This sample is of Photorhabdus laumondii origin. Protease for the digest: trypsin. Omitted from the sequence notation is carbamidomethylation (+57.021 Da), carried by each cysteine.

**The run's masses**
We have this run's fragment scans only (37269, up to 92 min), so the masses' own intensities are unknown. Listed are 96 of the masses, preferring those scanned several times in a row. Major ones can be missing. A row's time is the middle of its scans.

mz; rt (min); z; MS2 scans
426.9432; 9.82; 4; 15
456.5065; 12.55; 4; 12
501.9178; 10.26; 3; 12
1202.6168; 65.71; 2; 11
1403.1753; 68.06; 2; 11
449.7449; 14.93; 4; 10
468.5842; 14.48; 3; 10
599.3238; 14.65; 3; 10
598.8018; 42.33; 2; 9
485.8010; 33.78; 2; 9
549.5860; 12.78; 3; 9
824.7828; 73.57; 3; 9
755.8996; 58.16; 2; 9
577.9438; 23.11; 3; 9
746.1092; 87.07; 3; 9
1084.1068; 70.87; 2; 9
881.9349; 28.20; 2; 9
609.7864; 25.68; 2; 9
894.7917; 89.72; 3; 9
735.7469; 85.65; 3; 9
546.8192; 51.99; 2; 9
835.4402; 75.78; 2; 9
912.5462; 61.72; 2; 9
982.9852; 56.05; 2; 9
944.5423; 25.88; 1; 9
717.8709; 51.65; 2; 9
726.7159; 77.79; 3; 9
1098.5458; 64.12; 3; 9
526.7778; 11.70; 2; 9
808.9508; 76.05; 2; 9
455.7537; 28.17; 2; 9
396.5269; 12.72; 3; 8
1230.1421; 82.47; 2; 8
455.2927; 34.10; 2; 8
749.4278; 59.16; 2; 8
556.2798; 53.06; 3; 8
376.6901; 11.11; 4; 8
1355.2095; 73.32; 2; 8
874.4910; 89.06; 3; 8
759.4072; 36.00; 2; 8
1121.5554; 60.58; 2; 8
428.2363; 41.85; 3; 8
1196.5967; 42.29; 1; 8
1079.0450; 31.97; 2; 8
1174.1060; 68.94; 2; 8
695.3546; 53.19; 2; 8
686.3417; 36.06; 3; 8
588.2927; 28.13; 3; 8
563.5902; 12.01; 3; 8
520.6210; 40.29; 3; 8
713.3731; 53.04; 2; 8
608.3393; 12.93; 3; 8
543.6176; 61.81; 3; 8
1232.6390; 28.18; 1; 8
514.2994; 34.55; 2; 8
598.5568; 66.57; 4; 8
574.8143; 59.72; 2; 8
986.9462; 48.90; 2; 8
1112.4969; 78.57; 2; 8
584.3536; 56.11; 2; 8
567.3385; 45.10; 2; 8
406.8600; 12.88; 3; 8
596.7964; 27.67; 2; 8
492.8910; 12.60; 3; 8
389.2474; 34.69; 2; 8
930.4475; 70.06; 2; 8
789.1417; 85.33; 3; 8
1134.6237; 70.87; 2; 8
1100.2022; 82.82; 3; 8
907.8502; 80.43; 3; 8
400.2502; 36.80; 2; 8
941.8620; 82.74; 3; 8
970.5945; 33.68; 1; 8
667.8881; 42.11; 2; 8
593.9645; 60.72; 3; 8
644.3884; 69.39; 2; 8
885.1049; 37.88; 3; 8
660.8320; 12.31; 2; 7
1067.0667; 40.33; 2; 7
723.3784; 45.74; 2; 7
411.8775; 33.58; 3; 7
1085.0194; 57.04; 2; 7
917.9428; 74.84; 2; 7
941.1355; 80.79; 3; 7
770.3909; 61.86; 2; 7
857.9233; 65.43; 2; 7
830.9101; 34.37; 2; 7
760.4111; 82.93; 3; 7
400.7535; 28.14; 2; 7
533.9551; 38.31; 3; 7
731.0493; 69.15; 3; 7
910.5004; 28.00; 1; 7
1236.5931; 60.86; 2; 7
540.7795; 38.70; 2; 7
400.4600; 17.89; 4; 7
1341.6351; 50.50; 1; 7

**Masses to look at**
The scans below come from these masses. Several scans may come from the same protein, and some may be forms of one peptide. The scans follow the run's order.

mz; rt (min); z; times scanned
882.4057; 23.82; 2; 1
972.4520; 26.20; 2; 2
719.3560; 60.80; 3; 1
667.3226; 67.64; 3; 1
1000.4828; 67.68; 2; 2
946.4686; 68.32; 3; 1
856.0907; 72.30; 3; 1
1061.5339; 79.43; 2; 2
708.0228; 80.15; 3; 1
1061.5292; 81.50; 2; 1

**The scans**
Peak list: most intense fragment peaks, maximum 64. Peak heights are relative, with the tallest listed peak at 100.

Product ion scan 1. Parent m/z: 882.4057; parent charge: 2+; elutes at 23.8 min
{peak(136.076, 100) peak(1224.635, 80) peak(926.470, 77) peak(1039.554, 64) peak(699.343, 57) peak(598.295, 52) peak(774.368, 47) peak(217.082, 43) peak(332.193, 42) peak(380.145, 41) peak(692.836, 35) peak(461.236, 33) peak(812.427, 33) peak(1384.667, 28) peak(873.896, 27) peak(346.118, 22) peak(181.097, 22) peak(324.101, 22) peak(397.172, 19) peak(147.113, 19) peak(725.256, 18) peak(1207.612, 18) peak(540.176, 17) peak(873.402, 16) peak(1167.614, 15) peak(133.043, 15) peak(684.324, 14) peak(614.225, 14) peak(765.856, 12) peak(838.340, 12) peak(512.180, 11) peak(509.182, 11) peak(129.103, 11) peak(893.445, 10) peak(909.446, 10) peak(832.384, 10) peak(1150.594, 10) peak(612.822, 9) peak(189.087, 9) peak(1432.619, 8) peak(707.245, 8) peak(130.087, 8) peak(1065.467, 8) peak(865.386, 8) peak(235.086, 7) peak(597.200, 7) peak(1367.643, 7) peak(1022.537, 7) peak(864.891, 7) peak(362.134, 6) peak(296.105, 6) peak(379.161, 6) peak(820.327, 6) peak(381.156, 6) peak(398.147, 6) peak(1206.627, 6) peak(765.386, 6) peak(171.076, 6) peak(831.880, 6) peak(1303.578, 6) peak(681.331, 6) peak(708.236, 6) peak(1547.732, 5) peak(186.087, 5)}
ID: TDYCGQLNLTHEGQK - secure, 99%
Interpreted peaks:
ion	m/z
y1 +K	147.11
y3 +GQ	332.19
y4 +E	461.24
y5 +H	598.30
y6 +T	699.34
y7 +L	812.43
y8 +N	926.47
y9 +L	1039.55
y10 +Q	1167.61
y11 +G	1224.64
y11++	612.82
y12 +C	1384.67
y12++	692.84
y13 +Y	1547.73
y13++	774.37
y14++ +D	831.88
b2 +TD	217.08
b3 +Y	380.15
b4 +C	540.18
b5 +G	597.20
b6 +Q	725.26
b7 +L	838.34
b9 +NL	1065.47
b11 +TH	1303.58
b12 +E	1432.62
y1-H2O	129.10
y1-NH3	130.09
y6-H2O	681.33
y8-NH3	909.45
y9-NH3	1022.54
y10-NH3	1150.59
y11-H2O	1206.63
y11-NH3	1207.61
y12-NH3	1367.64
y12-NH3++	684.32
y13-NH3++	765.86
b3-H2O	362.13
b6-H2O	707.25
b6-NH3	708.24
b7-H2O	820.33
a2	189.09
a4	512.18
precursor-H2O++	873.40
precursor-NH3++	873.90
internal GQ	186.09
internal YC-CO	296.11
internal YC	324.10
internal CGQ	346.12
internal YCGQ	509.18
imm(C(cam))	133.04
imm(Y)	136.08
y14++ iso1	832.38

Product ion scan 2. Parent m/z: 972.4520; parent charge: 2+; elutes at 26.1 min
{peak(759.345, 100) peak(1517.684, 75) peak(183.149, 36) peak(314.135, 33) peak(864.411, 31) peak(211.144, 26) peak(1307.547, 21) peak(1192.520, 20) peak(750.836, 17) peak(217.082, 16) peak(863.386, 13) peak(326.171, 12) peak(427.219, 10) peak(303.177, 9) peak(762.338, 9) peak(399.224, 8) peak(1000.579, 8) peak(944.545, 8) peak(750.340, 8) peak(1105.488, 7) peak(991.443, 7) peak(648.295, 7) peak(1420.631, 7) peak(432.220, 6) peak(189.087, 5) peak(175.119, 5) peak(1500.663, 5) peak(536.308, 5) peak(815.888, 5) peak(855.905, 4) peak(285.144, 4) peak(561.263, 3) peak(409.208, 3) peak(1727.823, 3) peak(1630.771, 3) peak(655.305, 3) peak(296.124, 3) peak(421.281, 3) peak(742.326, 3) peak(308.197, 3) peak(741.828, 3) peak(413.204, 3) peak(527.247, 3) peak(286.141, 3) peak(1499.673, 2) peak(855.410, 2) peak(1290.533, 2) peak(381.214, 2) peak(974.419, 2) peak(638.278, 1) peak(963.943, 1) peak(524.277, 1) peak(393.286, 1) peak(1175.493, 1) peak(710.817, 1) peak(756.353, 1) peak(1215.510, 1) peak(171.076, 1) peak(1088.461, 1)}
ID: SEPLPLDSNQTNSEEQR - secure, 99%
Interpreted peaks:
ion	m/z
y1 +R	175.12
y2 +Q	303.18
y3 +E	432.22
y4 +E	561.26
y5 +S	648.30
y6 +N	762.34
y7 +T	863.39
y8 +Q	991.44
y9 +N	1105.49
y10 +S	1192.52
y11 +D	1307.55
y12 +L	1420.63
y12++	710.82
y13 +P	1517.68
y13++	759.35
y14 +L	1630.77
y14++	815.89
y15 +P	1727.82
y15++	864.41
b2 +SE	217.08
b3 +P	314.14
b4 +L	427.22
b5 +P	524.28
y8-NH3	974.42
y9-NH3	1088.46
y10-NH3	1175.49
y13-H2O	1499.67
y13-NH3	1500.66
y13-H2O++	750.34
y13-NH3++	750.84
y15-H2O++	855.41
y15-NH3++	855.91
b3-H2O	296.12
b4-H2O	409.21
a2	189.09
a3	286.14
a4	399.22
precursor-NH3++	963.94
internal PL-CO	183.15
internal PL	211.14
internal PLP	308.20
internal PLD	326.17
internal PLDS	413.20
internal PLPL	421.28
internal PLDSN	527.25
internal PLPLD	536.31
internal PLDSNQ	655.31

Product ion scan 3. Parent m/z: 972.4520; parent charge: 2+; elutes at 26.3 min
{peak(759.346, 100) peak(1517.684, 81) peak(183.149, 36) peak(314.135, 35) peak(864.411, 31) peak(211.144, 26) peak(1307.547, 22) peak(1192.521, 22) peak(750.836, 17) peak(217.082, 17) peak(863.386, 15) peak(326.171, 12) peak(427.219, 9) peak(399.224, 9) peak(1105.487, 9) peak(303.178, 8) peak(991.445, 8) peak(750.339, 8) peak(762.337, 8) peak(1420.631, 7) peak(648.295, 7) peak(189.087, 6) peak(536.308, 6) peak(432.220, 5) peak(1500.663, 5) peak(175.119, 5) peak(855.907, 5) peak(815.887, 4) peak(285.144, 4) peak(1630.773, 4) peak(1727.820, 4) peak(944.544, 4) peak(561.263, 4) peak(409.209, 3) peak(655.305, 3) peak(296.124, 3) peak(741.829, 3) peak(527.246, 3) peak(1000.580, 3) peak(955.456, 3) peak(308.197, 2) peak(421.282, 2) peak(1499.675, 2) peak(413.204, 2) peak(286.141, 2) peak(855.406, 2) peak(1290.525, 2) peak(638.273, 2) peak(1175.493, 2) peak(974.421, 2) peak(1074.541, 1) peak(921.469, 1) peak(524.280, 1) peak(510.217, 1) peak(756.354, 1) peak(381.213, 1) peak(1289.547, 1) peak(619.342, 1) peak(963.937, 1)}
Same precursor as scan 2 and at about the same time. Recurring here: that scan's y11, y12, y13, y13++, y14, y14++, y15 and y15++.
ID: SEPLPLDSNQTNSEEQR - secure, 99%
Interpreted peaks:
ion	m/z
y1 +R	175.12
y2 +Q	303.18
y3 +E	432.22
y4 +E	561.26
y5 +S	648.30
y6 +N	762.34
y7 +T	863.39
y8 +Q	991.45
y9 +N	1105.49
y10 +S	1192.52
y11 +D	1307.55
y12 +L	1420.63
y13 +P	1517.68
y13++	759.35
y14 +L	1630.77
y14++	815.89
y15 +P	1727.82
y15++	864.41
b2 +SE	217.08
b3 +P	314.14
b4 +L	427.22
y8-NH3	974.42
y10-NH3	1175.49
y11-H2O	1289.55
y11-NH3	1290.53
y13-H2O	1499.68
y13-NH3	1500.66
y13-H2O++	750.34
y13-NH3++	750.84
y15-H2O++	855.41
y15-NH3++	855.91
b3-H2O	296.12
b4-H2O	409.21
b6-H2O	619.34
a2	189.09
a3	286.14
a4	399.22
precursor-NH3++	963.94
internal PL-CO	183.15
internal PL	211.14
internal PLP	308.20
internal PLD	326.17
internal PLDS	413.20
internal PLPL	421.28
internal PLDSN	527.25
internal PLPLD	536.31
internal PLDSNQ	655.31

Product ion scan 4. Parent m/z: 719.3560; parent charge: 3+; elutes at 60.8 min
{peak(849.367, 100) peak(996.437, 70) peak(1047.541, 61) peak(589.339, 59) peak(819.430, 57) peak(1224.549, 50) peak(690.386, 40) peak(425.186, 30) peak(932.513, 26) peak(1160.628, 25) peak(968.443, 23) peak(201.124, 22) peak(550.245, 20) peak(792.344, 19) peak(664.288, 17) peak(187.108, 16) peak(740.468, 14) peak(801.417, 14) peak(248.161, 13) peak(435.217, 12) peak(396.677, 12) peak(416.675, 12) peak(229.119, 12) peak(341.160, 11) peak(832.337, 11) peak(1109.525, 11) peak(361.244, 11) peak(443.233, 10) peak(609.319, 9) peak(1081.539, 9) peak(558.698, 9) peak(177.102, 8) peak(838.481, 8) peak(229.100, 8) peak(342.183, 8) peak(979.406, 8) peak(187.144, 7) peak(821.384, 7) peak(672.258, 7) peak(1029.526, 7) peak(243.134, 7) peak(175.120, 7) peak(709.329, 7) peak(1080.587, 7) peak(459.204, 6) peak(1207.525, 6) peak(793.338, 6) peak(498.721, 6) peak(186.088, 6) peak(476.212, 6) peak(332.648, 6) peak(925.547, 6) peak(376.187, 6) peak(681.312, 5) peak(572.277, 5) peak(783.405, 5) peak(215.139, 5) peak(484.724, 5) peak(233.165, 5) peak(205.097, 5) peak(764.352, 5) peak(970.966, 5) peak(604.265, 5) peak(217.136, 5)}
ID: RFMDNQGFLDIETPMLTK - secure, 99%
Interpreted peaks:
ion	m/z
y2 +TK	248.16
y3 +L	361.24
y5 +PM	589.34
y6 +T	690.39
y7 +E	819.43
y8 +I	932.51
y9 +D	1047.54
y10 +L	1160.63
b3 +RFM	435.22
b4 +D	550.25
b5 +N	664.29
b5++	332.65
b6 +Q	792.34
b6++	396.68
b7 +G	849.37
b7++	425.19
b8 +F	996.44
b8++	498.72
b9 +L	1109.53
b10 +D	1224.55
y7-H2O	801.42
y9-H2O	1029.53
b7-NH3	832.34
b7-NH3++	416.68
b8-NH3	979.41
b10-NH3	1207.53
b10-NH3++	604.27
a6	764.35
a7	821.38
a8	968.44
a9	1081.54
internal GF-CO	177.10
internal QG	186.09
internal LT-CO	187.14
internal LD-CO	201.12
internal GF	205.10
internal LT	215.14
internal PM	229.10
internal LD	229.12
internal IE	243.13
internal PML	342.18
internal FLD	376.19
internal TPML	443.23
internal DIET	459.20
b6 iso1	793.34

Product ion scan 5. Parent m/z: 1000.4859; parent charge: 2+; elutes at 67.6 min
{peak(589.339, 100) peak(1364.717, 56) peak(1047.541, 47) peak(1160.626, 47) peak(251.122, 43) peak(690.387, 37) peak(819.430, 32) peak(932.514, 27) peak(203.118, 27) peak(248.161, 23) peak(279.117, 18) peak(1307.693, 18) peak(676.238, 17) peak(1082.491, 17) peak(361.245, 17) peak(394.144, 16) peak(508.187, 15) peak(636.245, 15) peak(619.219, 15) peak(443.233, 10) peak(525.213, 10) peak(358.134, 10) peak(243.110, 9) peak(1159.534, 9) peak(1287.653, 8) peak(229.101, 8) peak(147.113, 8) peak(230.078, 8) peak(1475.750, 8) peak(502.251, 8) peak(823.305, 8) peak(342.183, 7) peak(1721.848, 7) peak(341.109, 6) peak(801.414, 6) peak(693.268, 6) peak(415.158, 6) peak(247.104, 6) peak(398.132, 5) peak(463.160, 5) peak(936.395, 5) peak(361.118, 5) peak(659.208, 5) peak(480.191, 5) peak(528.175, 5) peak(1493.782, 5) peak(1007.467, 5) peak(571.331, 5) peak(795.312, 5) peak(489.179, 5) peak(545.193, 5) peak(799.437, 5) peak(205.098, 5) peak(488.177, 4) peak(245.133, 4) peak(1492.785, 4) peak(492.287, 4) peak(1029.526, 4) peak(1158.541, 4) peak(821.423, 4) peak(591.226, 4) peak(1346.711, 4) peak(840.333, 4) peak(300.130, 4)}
Compared with scan 4, the neutral mass is about 156.09 Da lighter. Shared peaks include that scan's y2, y3, y5, y6, y7, y8, y9 and y10. Shifted by that mass: that scan's b5 to 508.19 (b4 here), b6 to 636.25 (b5 here), b7 to 693.27 (b6 here), b8 to 840.33 (b7 here).
ID: FMDNQGFLDIETPMLTK - probable, 90%
Interpreted peaks:
ion	m/z
y1 +K	147.11
y2 +T	248.16
y3 +L	361.25
y4 +M	492.29
y5 +P	589.34
y6 +T	690.39
y7 +E	819.43
y8 +I	932.51
y9 +D	1047.54
y10 +L	1160.63
y11 +F	1307.69
y12 +G	1364.72
y13 +Q	1492.79
y15 +DN	1721.85
b2 +FM	279.12
b3 +D	394.14
b4 +N	508.19
b5 +Q	636.25
b6 +G	693.27
b7 +F	840.33
y5-H2O	571.33
y7-H2O	801.41
y9-H2O	1029.53
y12-H2O	1346.71
y13-NH3	1475.75
b5-NH3	619.22
b6-NH3	676.24
b7-NH3	823.31
b8-NH3	936.40
a2	251.12
a4	480.19
internal GF	205.10
internal PM	229.10
internal DN	230.08
internal NQ	243.11
internal ML	245.13
internal NQG	300.13
internal PML	342.18
internal DNQ	358.13
internal MDN	361.12
internal DNQG	415.16
internal TPML	443.23
internal MDNQ	489.18
y13 iso1	1493.78

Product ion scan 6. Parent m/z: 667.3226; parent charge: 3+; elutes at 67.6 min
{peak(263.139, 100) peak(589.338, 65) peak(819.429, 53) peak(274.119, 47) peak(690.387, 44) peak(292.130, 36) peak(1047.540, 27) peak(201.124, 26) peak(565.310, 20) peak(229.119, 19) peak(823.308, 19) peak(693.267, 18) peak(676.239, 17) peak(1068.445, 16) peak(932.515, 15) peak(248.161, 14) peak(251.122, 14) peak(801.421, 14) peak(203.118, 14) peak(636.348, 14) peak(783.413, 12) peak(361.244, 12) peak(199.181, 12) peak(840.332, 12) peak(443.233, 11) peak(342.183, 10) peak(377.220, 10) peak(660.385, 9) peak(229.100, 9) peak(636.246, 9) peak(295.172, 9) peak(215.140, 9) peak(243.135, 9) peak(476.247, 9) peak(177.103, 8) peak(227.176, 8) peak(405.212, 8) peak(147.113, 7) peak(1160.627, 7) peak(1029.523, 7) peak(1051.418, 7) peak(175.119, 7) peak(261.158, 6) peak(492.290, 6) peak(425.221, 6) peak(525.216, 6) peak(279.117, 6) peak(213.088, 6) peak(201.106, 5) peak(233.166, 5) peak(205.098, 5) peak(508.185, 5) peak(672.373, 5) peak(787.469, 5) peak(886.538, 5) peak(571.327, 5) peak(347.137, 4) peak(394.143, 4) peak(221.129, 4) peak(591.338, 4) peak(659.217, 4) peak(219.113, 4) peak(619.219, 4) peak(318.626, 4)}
The same neutral mass as scan 5, in a different charge state and at about the same time. The peaks in common include that scan's y3, y4, y5, y6, y7, y8, y9 and y10.
ID: FMDNQGFLDIETPMLTK - secure, 99%
Interpreted peaks:
ion	m/z
y1 +K	147.11
y2 +T	248.16
y3 +L	361.24
y4 +M	492.29
y5 +P	589.34
y5++	295.17
y6 +T	690.39
y7 +E	819.43
y8 +I	932.52
y9 +D	1047.54
y10 +L	1160.63
b2 +FM	279.12
b3 +D	394.14
b4 +N	508.19
b5 +Q	636.25
b6 +G	693.27
b7 +F	840.33
b9 +LD	1068.45
y5-H2O	571.33
y6-H2O	672.37
y7-H2O	801.42
y9-H2O	1029.52
b5-NH3	619.22
b6-NH3	676.24
b7-NH3	823.31
b9-NH3	1051.42
a2	251.12
internal GF-CO	177.10
internal PM-CO	201.11
internal LD-CO	201.12
internal GF	205.10
internal LT	215.14
internal PM	229.10
internal LD	229.12
internal FL-CO	233.17
internal IE	243.14
internal FL	261.16
internal PML	342.18
internal TPML	443.23

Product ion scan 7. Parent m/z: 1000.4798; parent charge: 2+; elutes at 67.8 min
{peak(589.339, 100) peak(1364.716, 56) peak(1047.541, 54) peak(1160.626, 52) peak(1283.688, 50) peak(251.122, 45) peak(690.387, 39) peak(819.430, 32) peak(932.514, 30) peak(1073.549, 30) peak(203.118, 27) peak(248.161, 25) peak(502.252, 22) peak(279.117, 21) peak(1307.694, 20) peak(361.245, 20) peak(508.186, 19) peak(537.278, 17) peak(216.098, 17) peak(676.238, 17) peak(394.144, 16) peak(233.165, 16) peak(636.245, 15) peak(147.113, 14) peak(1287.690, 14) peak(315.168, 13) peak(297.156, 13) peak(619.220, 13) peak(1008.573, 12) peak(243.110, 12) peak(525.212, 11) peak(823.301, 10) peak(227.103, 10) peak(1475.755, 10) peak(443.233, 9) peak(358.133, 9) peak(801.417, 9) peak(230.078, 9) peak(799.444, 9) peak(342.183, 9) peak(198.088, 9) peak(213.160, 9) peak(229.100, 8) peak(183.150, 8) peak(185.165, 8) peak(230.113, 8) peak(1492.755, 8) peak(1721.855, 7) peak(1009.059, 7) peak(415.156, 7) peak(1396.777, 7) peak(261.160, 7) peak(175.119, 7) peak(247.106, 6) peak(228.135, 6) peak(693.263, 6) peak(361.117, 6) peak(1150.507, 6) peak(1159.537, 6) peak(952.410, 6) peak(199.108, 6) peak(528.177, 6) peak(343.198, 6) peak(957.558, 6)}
Same neutral mass as scan 6, in a different charge state and at about the same time. Shared peaks include scan 6's y2, y3, y5, y6, y7, y8, y9 and y10.
ID: FMDNQGFLDIETPMLTK - secure, 99%
Interpreted peaks:
ion	m/z
y1 +K	147.11
y2 +T	248.16
y3 +L	361.25
y5 +PM	589.34
y6 +T	690.39
y7 +E	819.43
y8 +I	932.51
y9 +D	1047.54
y10 +L	1160.63
y11 +F	1307.69
y12 +G	1364.72
y15 +DNQ	1721.86
b2 +FM	279.12
b3 +D	394.14
b4 +N	508.19
b5 +Q	636.25
b6 +G	693.26
y7-H2O	801.42
y13-NH3	1475.76
b5-NH3	619.22
b6-NH3	676.24
a2	251.12
internal TP	199.11
internal PM	229.10
internal DN	230.08
internal FL-CO	233.17
internal NQ	243.11
internal FL	261.16
internal PML	342.18
internal DNQ	358.13
internal MDN	361.12
internal DNQG	415.16
internal TPML	443.23

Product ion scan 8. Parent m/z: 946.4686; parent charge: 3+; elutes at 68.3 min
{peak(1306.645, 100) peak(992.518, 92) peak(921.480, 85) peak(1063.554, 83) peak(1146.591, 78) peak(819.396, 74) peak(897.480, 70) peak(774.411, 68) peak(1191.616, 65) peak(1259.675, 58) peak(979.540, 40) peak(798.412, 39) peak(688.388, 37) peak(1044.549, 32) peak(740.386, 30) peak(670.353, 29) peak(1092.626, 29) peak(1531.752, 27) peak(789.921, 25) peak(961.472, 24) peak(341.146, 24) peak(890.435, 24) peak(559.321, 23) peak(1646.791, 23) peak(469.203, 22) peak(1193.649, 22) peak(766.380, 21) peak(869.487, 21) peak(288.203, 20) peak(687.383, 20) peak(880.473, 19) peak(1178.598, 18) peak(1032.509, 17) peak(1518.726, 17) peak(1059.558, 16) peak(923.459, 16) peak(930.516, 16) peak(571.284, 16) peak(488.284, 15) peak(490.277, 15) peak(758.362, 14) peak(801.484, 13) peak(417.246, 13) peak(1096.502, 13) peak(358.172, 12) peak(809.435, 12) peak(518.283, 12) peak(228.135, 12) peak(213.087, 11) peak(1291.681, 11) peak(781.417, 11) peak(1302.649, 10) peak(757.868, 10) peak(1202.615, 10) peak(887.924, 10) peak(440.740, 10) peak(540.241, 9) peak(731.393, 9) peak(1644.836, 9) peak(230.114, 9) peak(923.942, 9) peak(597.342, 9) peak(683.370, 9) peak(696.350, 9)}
ID: DREGIVQVFFDPDQQAAFSQAAELR - secure, 99%
Interpreted peaks:
ion	m/z
y2 +LR	288.20
y3 +E	417.25
y4 +A	488.28
y5 +A	559.32
y6 +Q	687.38
y7 +S	774.41
y8 +F	921.48
y9 +A	992.52
y10 +A	1063.55
y14	1531.75
y14++	766.38
b5	571.28
b6 +V	670.35
b7 +Q	798.41
b8 +V	897.48
b9 +F	1044.55
b10 +F	1191.62
b11 +D	1306.65
b13 +PD	1518.73
b14 +Q	1646.79
b15++ +Q	887.92
y12-NH3	1302.65
y14-NH3++	757.87
a8	869.49
internal DP	213.09
internal VQ	228.14
internal PDQ	341.15
internal SQAA	358.17
internal PDQQ	469.20
internal PDQQA	540.24
y14-NH3++ iso1	758.36
Looks chimeric with: GNPTVEAEVHLEGGFVGLAAAPSGASTGSR, charge 3, m/z 946.81; its peaks: y9 819.40, y10 890.44, y11 961.47, y12 1032.51, y14 1202.62

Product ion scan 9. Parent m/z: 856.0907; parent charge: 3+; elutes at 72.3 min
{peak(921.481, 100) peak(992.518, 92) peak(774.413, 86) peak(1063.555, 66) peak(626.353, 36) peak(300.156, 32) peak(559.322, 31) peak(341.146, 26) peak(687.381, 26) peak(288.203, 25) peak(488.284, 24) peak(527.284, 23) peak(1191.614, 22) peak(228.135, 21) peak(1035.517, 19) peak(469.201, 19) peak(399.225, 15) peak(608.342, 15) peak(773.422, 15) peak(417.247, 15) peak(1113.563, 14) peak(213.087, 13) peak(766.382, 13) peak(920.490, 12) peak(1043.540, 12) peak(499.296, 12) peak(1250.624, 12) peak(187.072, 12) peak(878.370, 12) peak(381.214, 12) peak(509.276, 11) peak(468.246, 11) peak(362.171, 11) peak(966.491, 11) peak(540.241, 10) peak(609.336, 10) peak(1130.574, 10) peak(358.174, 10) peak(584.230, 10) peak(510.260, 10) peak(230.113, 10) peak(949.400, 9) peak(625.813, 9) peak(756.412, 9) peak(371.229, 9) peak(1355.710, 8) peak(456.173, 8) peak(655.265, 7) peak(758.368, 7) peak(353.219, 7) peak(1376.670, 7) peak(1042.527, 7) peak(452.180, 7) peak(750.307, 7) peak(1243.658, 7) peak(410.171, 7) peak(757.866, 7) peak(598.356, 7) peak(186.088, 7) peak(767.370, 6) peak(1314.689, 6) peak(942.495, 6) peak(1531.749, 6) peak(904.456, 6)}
Relative to scan 8, the neutral mass is about 271.13 Da lighter. Recurring here: scan 8's y5, y6, y7, y8, y9, y10, y14 and y14++. Shifted by that mass: scan 8's b5 to 300.16 (b3 here), b6 to 399.23 (b4 here), b7 to 527.28 (b5 here), b8 to 626.35 (b6 here), b9 to 773.42 (b7 here).
ID: EGIVQVFFDPDQQAAFSQAAELR - secure, 99%
Interpreted peaks:
ion	m/z
y2 +LR	288.20
y3 +E	417.25
y4 +A	488.28
y5 +A	559.32
y6 +Q	687.38
y7 +S	774.41
y8 +F	921.48
y9 +A	992.52
y10 +A	1063.56
y11 +Q	1191.61
y14 +PDQ	1531.75
y14++	766.38
b2 +EG	187.07
b3 +I	300.16
b4 +V	399.23
b5 +Q	527.28
b6 +V	626.35
b7 +F	773.42
b8 +F	920.49
b9 +D	1035.52
y8-NH3	904.46
y14-NH3++	757.87
b4-H2O	381.21
b5-H2O	509.28
b5-NH3	510.26
b6-H2O	608.34
a4	371.23
a5	499.30
a6	598.36
internal DP	213.09
internal VQ	228.14
internal PDQ	341.15
internal SQAA	358.17
internal FFD	410.17
internal DPDQ	456.17
internal PDQQ	469.20
internal PDQQA	540.24
b6-H2O iso1	609.34
y14-NH3++ iso1	758.37
Looks chimeric with: DVFVHFSAIQSEGFK, charge 2, m/z 855.93; its peaks: b3 362.17, y9 966.49, y10 1113.56, y11 1250.62

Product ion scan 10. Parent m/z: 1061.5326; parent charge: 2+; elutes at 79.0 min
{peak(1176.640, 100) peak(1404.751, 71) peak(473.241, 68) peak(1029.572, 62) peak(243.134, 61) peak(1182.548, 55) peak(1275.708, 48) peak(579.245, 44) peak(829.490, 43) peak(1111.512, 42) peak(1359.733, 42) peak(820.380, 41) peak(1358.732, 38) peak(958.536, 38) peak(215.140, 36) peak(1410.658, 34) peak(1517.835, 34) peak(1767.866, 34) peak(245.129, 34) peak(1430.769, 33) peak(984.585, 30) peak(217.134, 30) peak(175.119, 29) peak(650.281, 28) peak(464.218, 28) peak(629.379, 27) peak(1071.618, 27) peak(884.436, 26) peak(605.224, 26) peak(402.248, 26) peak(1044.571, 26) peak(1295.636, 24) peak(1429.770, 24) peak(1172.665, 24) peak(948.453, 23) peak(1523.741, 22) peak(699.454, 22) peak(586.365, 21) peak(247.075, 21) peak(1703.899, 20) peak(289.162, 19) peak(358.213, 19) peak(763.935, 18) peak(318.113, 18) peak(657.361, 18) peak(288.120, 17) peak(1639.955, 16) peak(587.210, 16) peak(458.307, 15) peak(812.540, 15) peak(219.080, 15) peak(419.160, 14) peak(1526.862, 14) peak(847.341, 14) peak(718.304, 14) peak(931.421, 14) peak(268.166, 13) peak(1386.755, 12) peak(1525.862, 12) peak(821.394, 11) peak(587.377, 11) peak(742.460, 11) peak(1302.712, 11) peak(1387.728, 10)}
ID: DMATGEIEVFAESLNIINR - secure, 99%
Interpreted peaks:
ion	m/z
y1 +R	175.12
y2 +N	289.16
y3 +I	402.25
y5 +NI	629.38
y6 +L	742.46
y7 +S	829.49
y8 +E	958.54
y9 +A	1029.57
y10 +F	1176.64
y11 +V	1275.71
y12 +E	1404.75
y13 +I	1517.84
y15 +GE	1703.90
b2 +DM	247.08
b3 +A	318.11
b4 +T	419.16
b6 +GE	605.22
b7 +I	718.30
y12-NH3	1387.73
b6-H2O	587.21
a2	219.08
internal TGE	288.12
Looks chimeric with: ELLPFLDIAYQGLADGMEK, charge 2, m/z 1062.04; its peaks: b2 243.13, y4 464.22, y5 579.25, y6 650.28, y8 820.38, y9 948.45, y10 1111.51, y11 1182.55, y12 1295.64, y13 1410.66, y14 1523.74, y16 1767.87

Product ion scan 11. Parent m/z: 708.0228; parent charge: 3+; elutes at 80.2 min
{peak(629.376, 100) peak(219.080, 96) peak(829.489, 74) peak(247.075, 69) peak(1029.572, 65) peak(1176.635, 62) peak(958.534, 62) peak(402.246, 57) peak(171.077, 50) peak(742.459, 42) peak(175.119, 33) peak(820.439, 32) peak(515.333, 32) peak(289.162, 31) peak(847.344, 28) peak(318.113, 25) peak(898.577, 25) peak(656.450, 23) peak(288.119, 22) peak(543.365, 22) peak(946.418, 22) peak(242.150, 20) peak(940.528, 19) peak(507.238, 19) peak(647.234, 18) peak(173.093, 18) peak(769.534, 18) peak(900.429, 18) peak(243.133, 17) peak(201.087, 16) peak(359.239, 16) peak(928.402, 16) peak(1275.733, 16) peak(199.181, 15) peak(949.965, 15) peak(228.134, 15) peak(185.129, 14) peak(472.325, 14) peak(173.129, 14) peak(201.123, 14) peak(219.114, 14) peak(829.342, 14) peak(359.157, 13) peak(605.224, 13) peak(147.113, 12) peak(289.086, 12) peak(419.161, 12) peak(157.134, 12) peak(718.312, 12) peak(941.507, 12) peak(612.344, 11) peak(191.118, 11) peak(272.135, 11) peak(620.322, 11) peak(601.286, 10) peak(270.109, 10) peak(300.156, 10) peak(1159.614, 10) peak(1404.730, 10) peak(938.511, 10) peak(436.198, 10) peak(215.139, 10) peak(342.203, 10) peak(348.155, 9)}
The same neutral mass as scan 10, in a different charge state. The peaks in common include scan 10's y2, y3, y5, y6, y7, y8, y9 and y10.
ID: DMATGEIEVFAESLNIINR - secure, 99%
Interpreted peaks:
ion	m/z
y1 +R	175.12
y2 +N	289.16
y3 +I	402.25
y4 +I	515.33
y5 +N	629.38
y6 +L	742.46
y7 +S	829.49
y8 +E	958.53
y9 +A	1029.57
y10 +F	1176.64
b2 +DM	247.08
b3 +A	318.11
b4 +T	419.16
b6 +GE	605.22
b7 +I	718.31
b8 +E	847.34
b9 +V	946.42
y2-NH3	272.14
y5-NH3	612.34
y8-H2O	940.53
y8-NH3	941.51
y10-NH3	1159.61
b8-H2O	829.34
b9-H2O	928.40
a2	219.08
internal AT	173.09
internal SL-CO	173.13
internal FA-CO	191.12
internal AE	201.09
internal SL	201.12
internal EI-CO	215.14
internal FA	219.11
internal LN	228.13
internal EI	243.13
internal TGE-H2O	270.11
internal TGE	288.12
internal GEI	300.16
internal IEV	342.20
internal FAE	348.16
internal ATGE	359.16

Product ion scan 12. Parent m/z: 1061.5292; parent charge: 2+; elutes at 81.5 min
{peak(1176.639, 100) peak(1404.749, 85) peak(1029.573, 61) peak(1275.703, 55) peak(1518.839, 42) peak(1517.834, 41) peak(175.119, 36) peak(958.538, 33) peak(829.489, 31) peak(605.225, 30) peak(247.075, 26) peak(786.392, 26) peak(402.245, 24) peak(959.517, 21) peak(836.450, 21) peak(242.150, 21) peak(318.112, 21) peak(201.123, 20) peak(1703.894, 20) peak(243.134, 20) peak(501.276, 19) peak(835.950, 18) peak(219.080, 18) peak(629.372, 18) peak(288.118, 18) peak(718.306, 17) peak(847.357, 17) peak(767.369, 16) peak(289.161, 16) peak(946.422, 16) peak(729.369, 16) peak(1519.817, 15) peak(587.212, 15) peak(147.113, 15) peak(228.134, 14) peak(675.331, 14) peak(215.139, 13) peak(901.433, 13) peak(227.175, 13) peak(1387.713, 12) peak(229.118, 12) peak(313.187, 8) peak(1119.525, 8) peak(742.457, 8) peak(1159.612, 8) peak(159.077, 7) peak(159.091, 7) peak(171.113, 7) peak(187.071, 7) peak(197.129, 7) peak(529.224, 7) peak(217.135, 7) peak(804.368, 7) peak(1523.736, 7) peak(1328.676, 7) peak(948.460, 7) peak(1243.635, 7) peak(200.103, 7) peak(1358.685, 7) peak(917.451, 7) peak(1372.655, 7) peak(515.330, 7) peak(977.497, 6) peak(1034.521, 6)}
Same neutral mass as scan 11, at another charge. Recurring here: that scan's y3, y4, y5, y6, y7, y8, y9 and y10.
ID: DMATGEIEVFAESLNIINR - secure, 99%
Interpreted peaks:
ion	m/z
y1 +R	175.12
y2 +N	289.16
y3 +I	402.25
y4 +I	515.33
y5 +N	629.37
y6 +L	742.46
y7 +S	829.49
y8 +E	958.54
y9 +A	1029.57
y10 +F	1176.64
y11 +V	1275.70
y12 +E	1404.75
y13 +I	1517.83
y15 +GE	1703.89
b2 +DM	247.08
b3 +A	318.11
b6 +TGE	605.23
b7 +I	718.31
b8 +E	847.36
b9 +V	946.42
y10-NH3	1159.61
y12-NH3	1387.71
b6-H2O	587.21
a2	219.08
internal TG	159.08
internal GE	187.07
internal SL	201.12
internal EI-CO	215.14
internal II	227.18
internal LN	228.13
internal EV	229.12
internal EI	243.13
internal TGE	288.12
y13 iso1	1518.84
y13 iso2	1519.82

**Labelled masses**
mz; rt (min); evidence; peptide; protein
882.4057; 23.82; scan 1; TDYCGQLNLTHEGQK; aspS
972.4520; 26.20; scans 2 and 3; SEPLPLDSNQTNSEEQR; aspS
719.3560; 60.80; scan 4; RFMDNQGFLDIETPMLTK; aspS
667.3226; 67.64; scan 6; FMDNQGFLDIETPMLTK; aspS
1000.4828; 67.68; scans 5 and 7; FMDNQGFLDIETPMLTK; aspS
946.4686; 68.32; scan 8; DREGIVQVFFDPDQQAAFSQAAELR; aspS
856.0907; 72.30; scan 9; EGIVQVFFDPDQQAAFSQAAELR; aspS
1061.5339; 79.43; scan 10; DMATGEIEVFAESLNIINR; aspS
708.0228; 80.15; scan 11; DMATGEIEVFAESLNIINR; aspS
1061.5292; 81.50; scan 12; DMATGEIEVFAESLNIINR; aspS

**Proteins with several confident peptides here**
- Scans 1, 2, 3, 4, 5, 6, 7, 8, 9, 10, 11 and 12: 7 peptides of Aspartate--tRNA ligase (aspS, Q7MB41). These scans cover residues 3-17, 40-64, 86-121 and 150-167 of its 590 residues.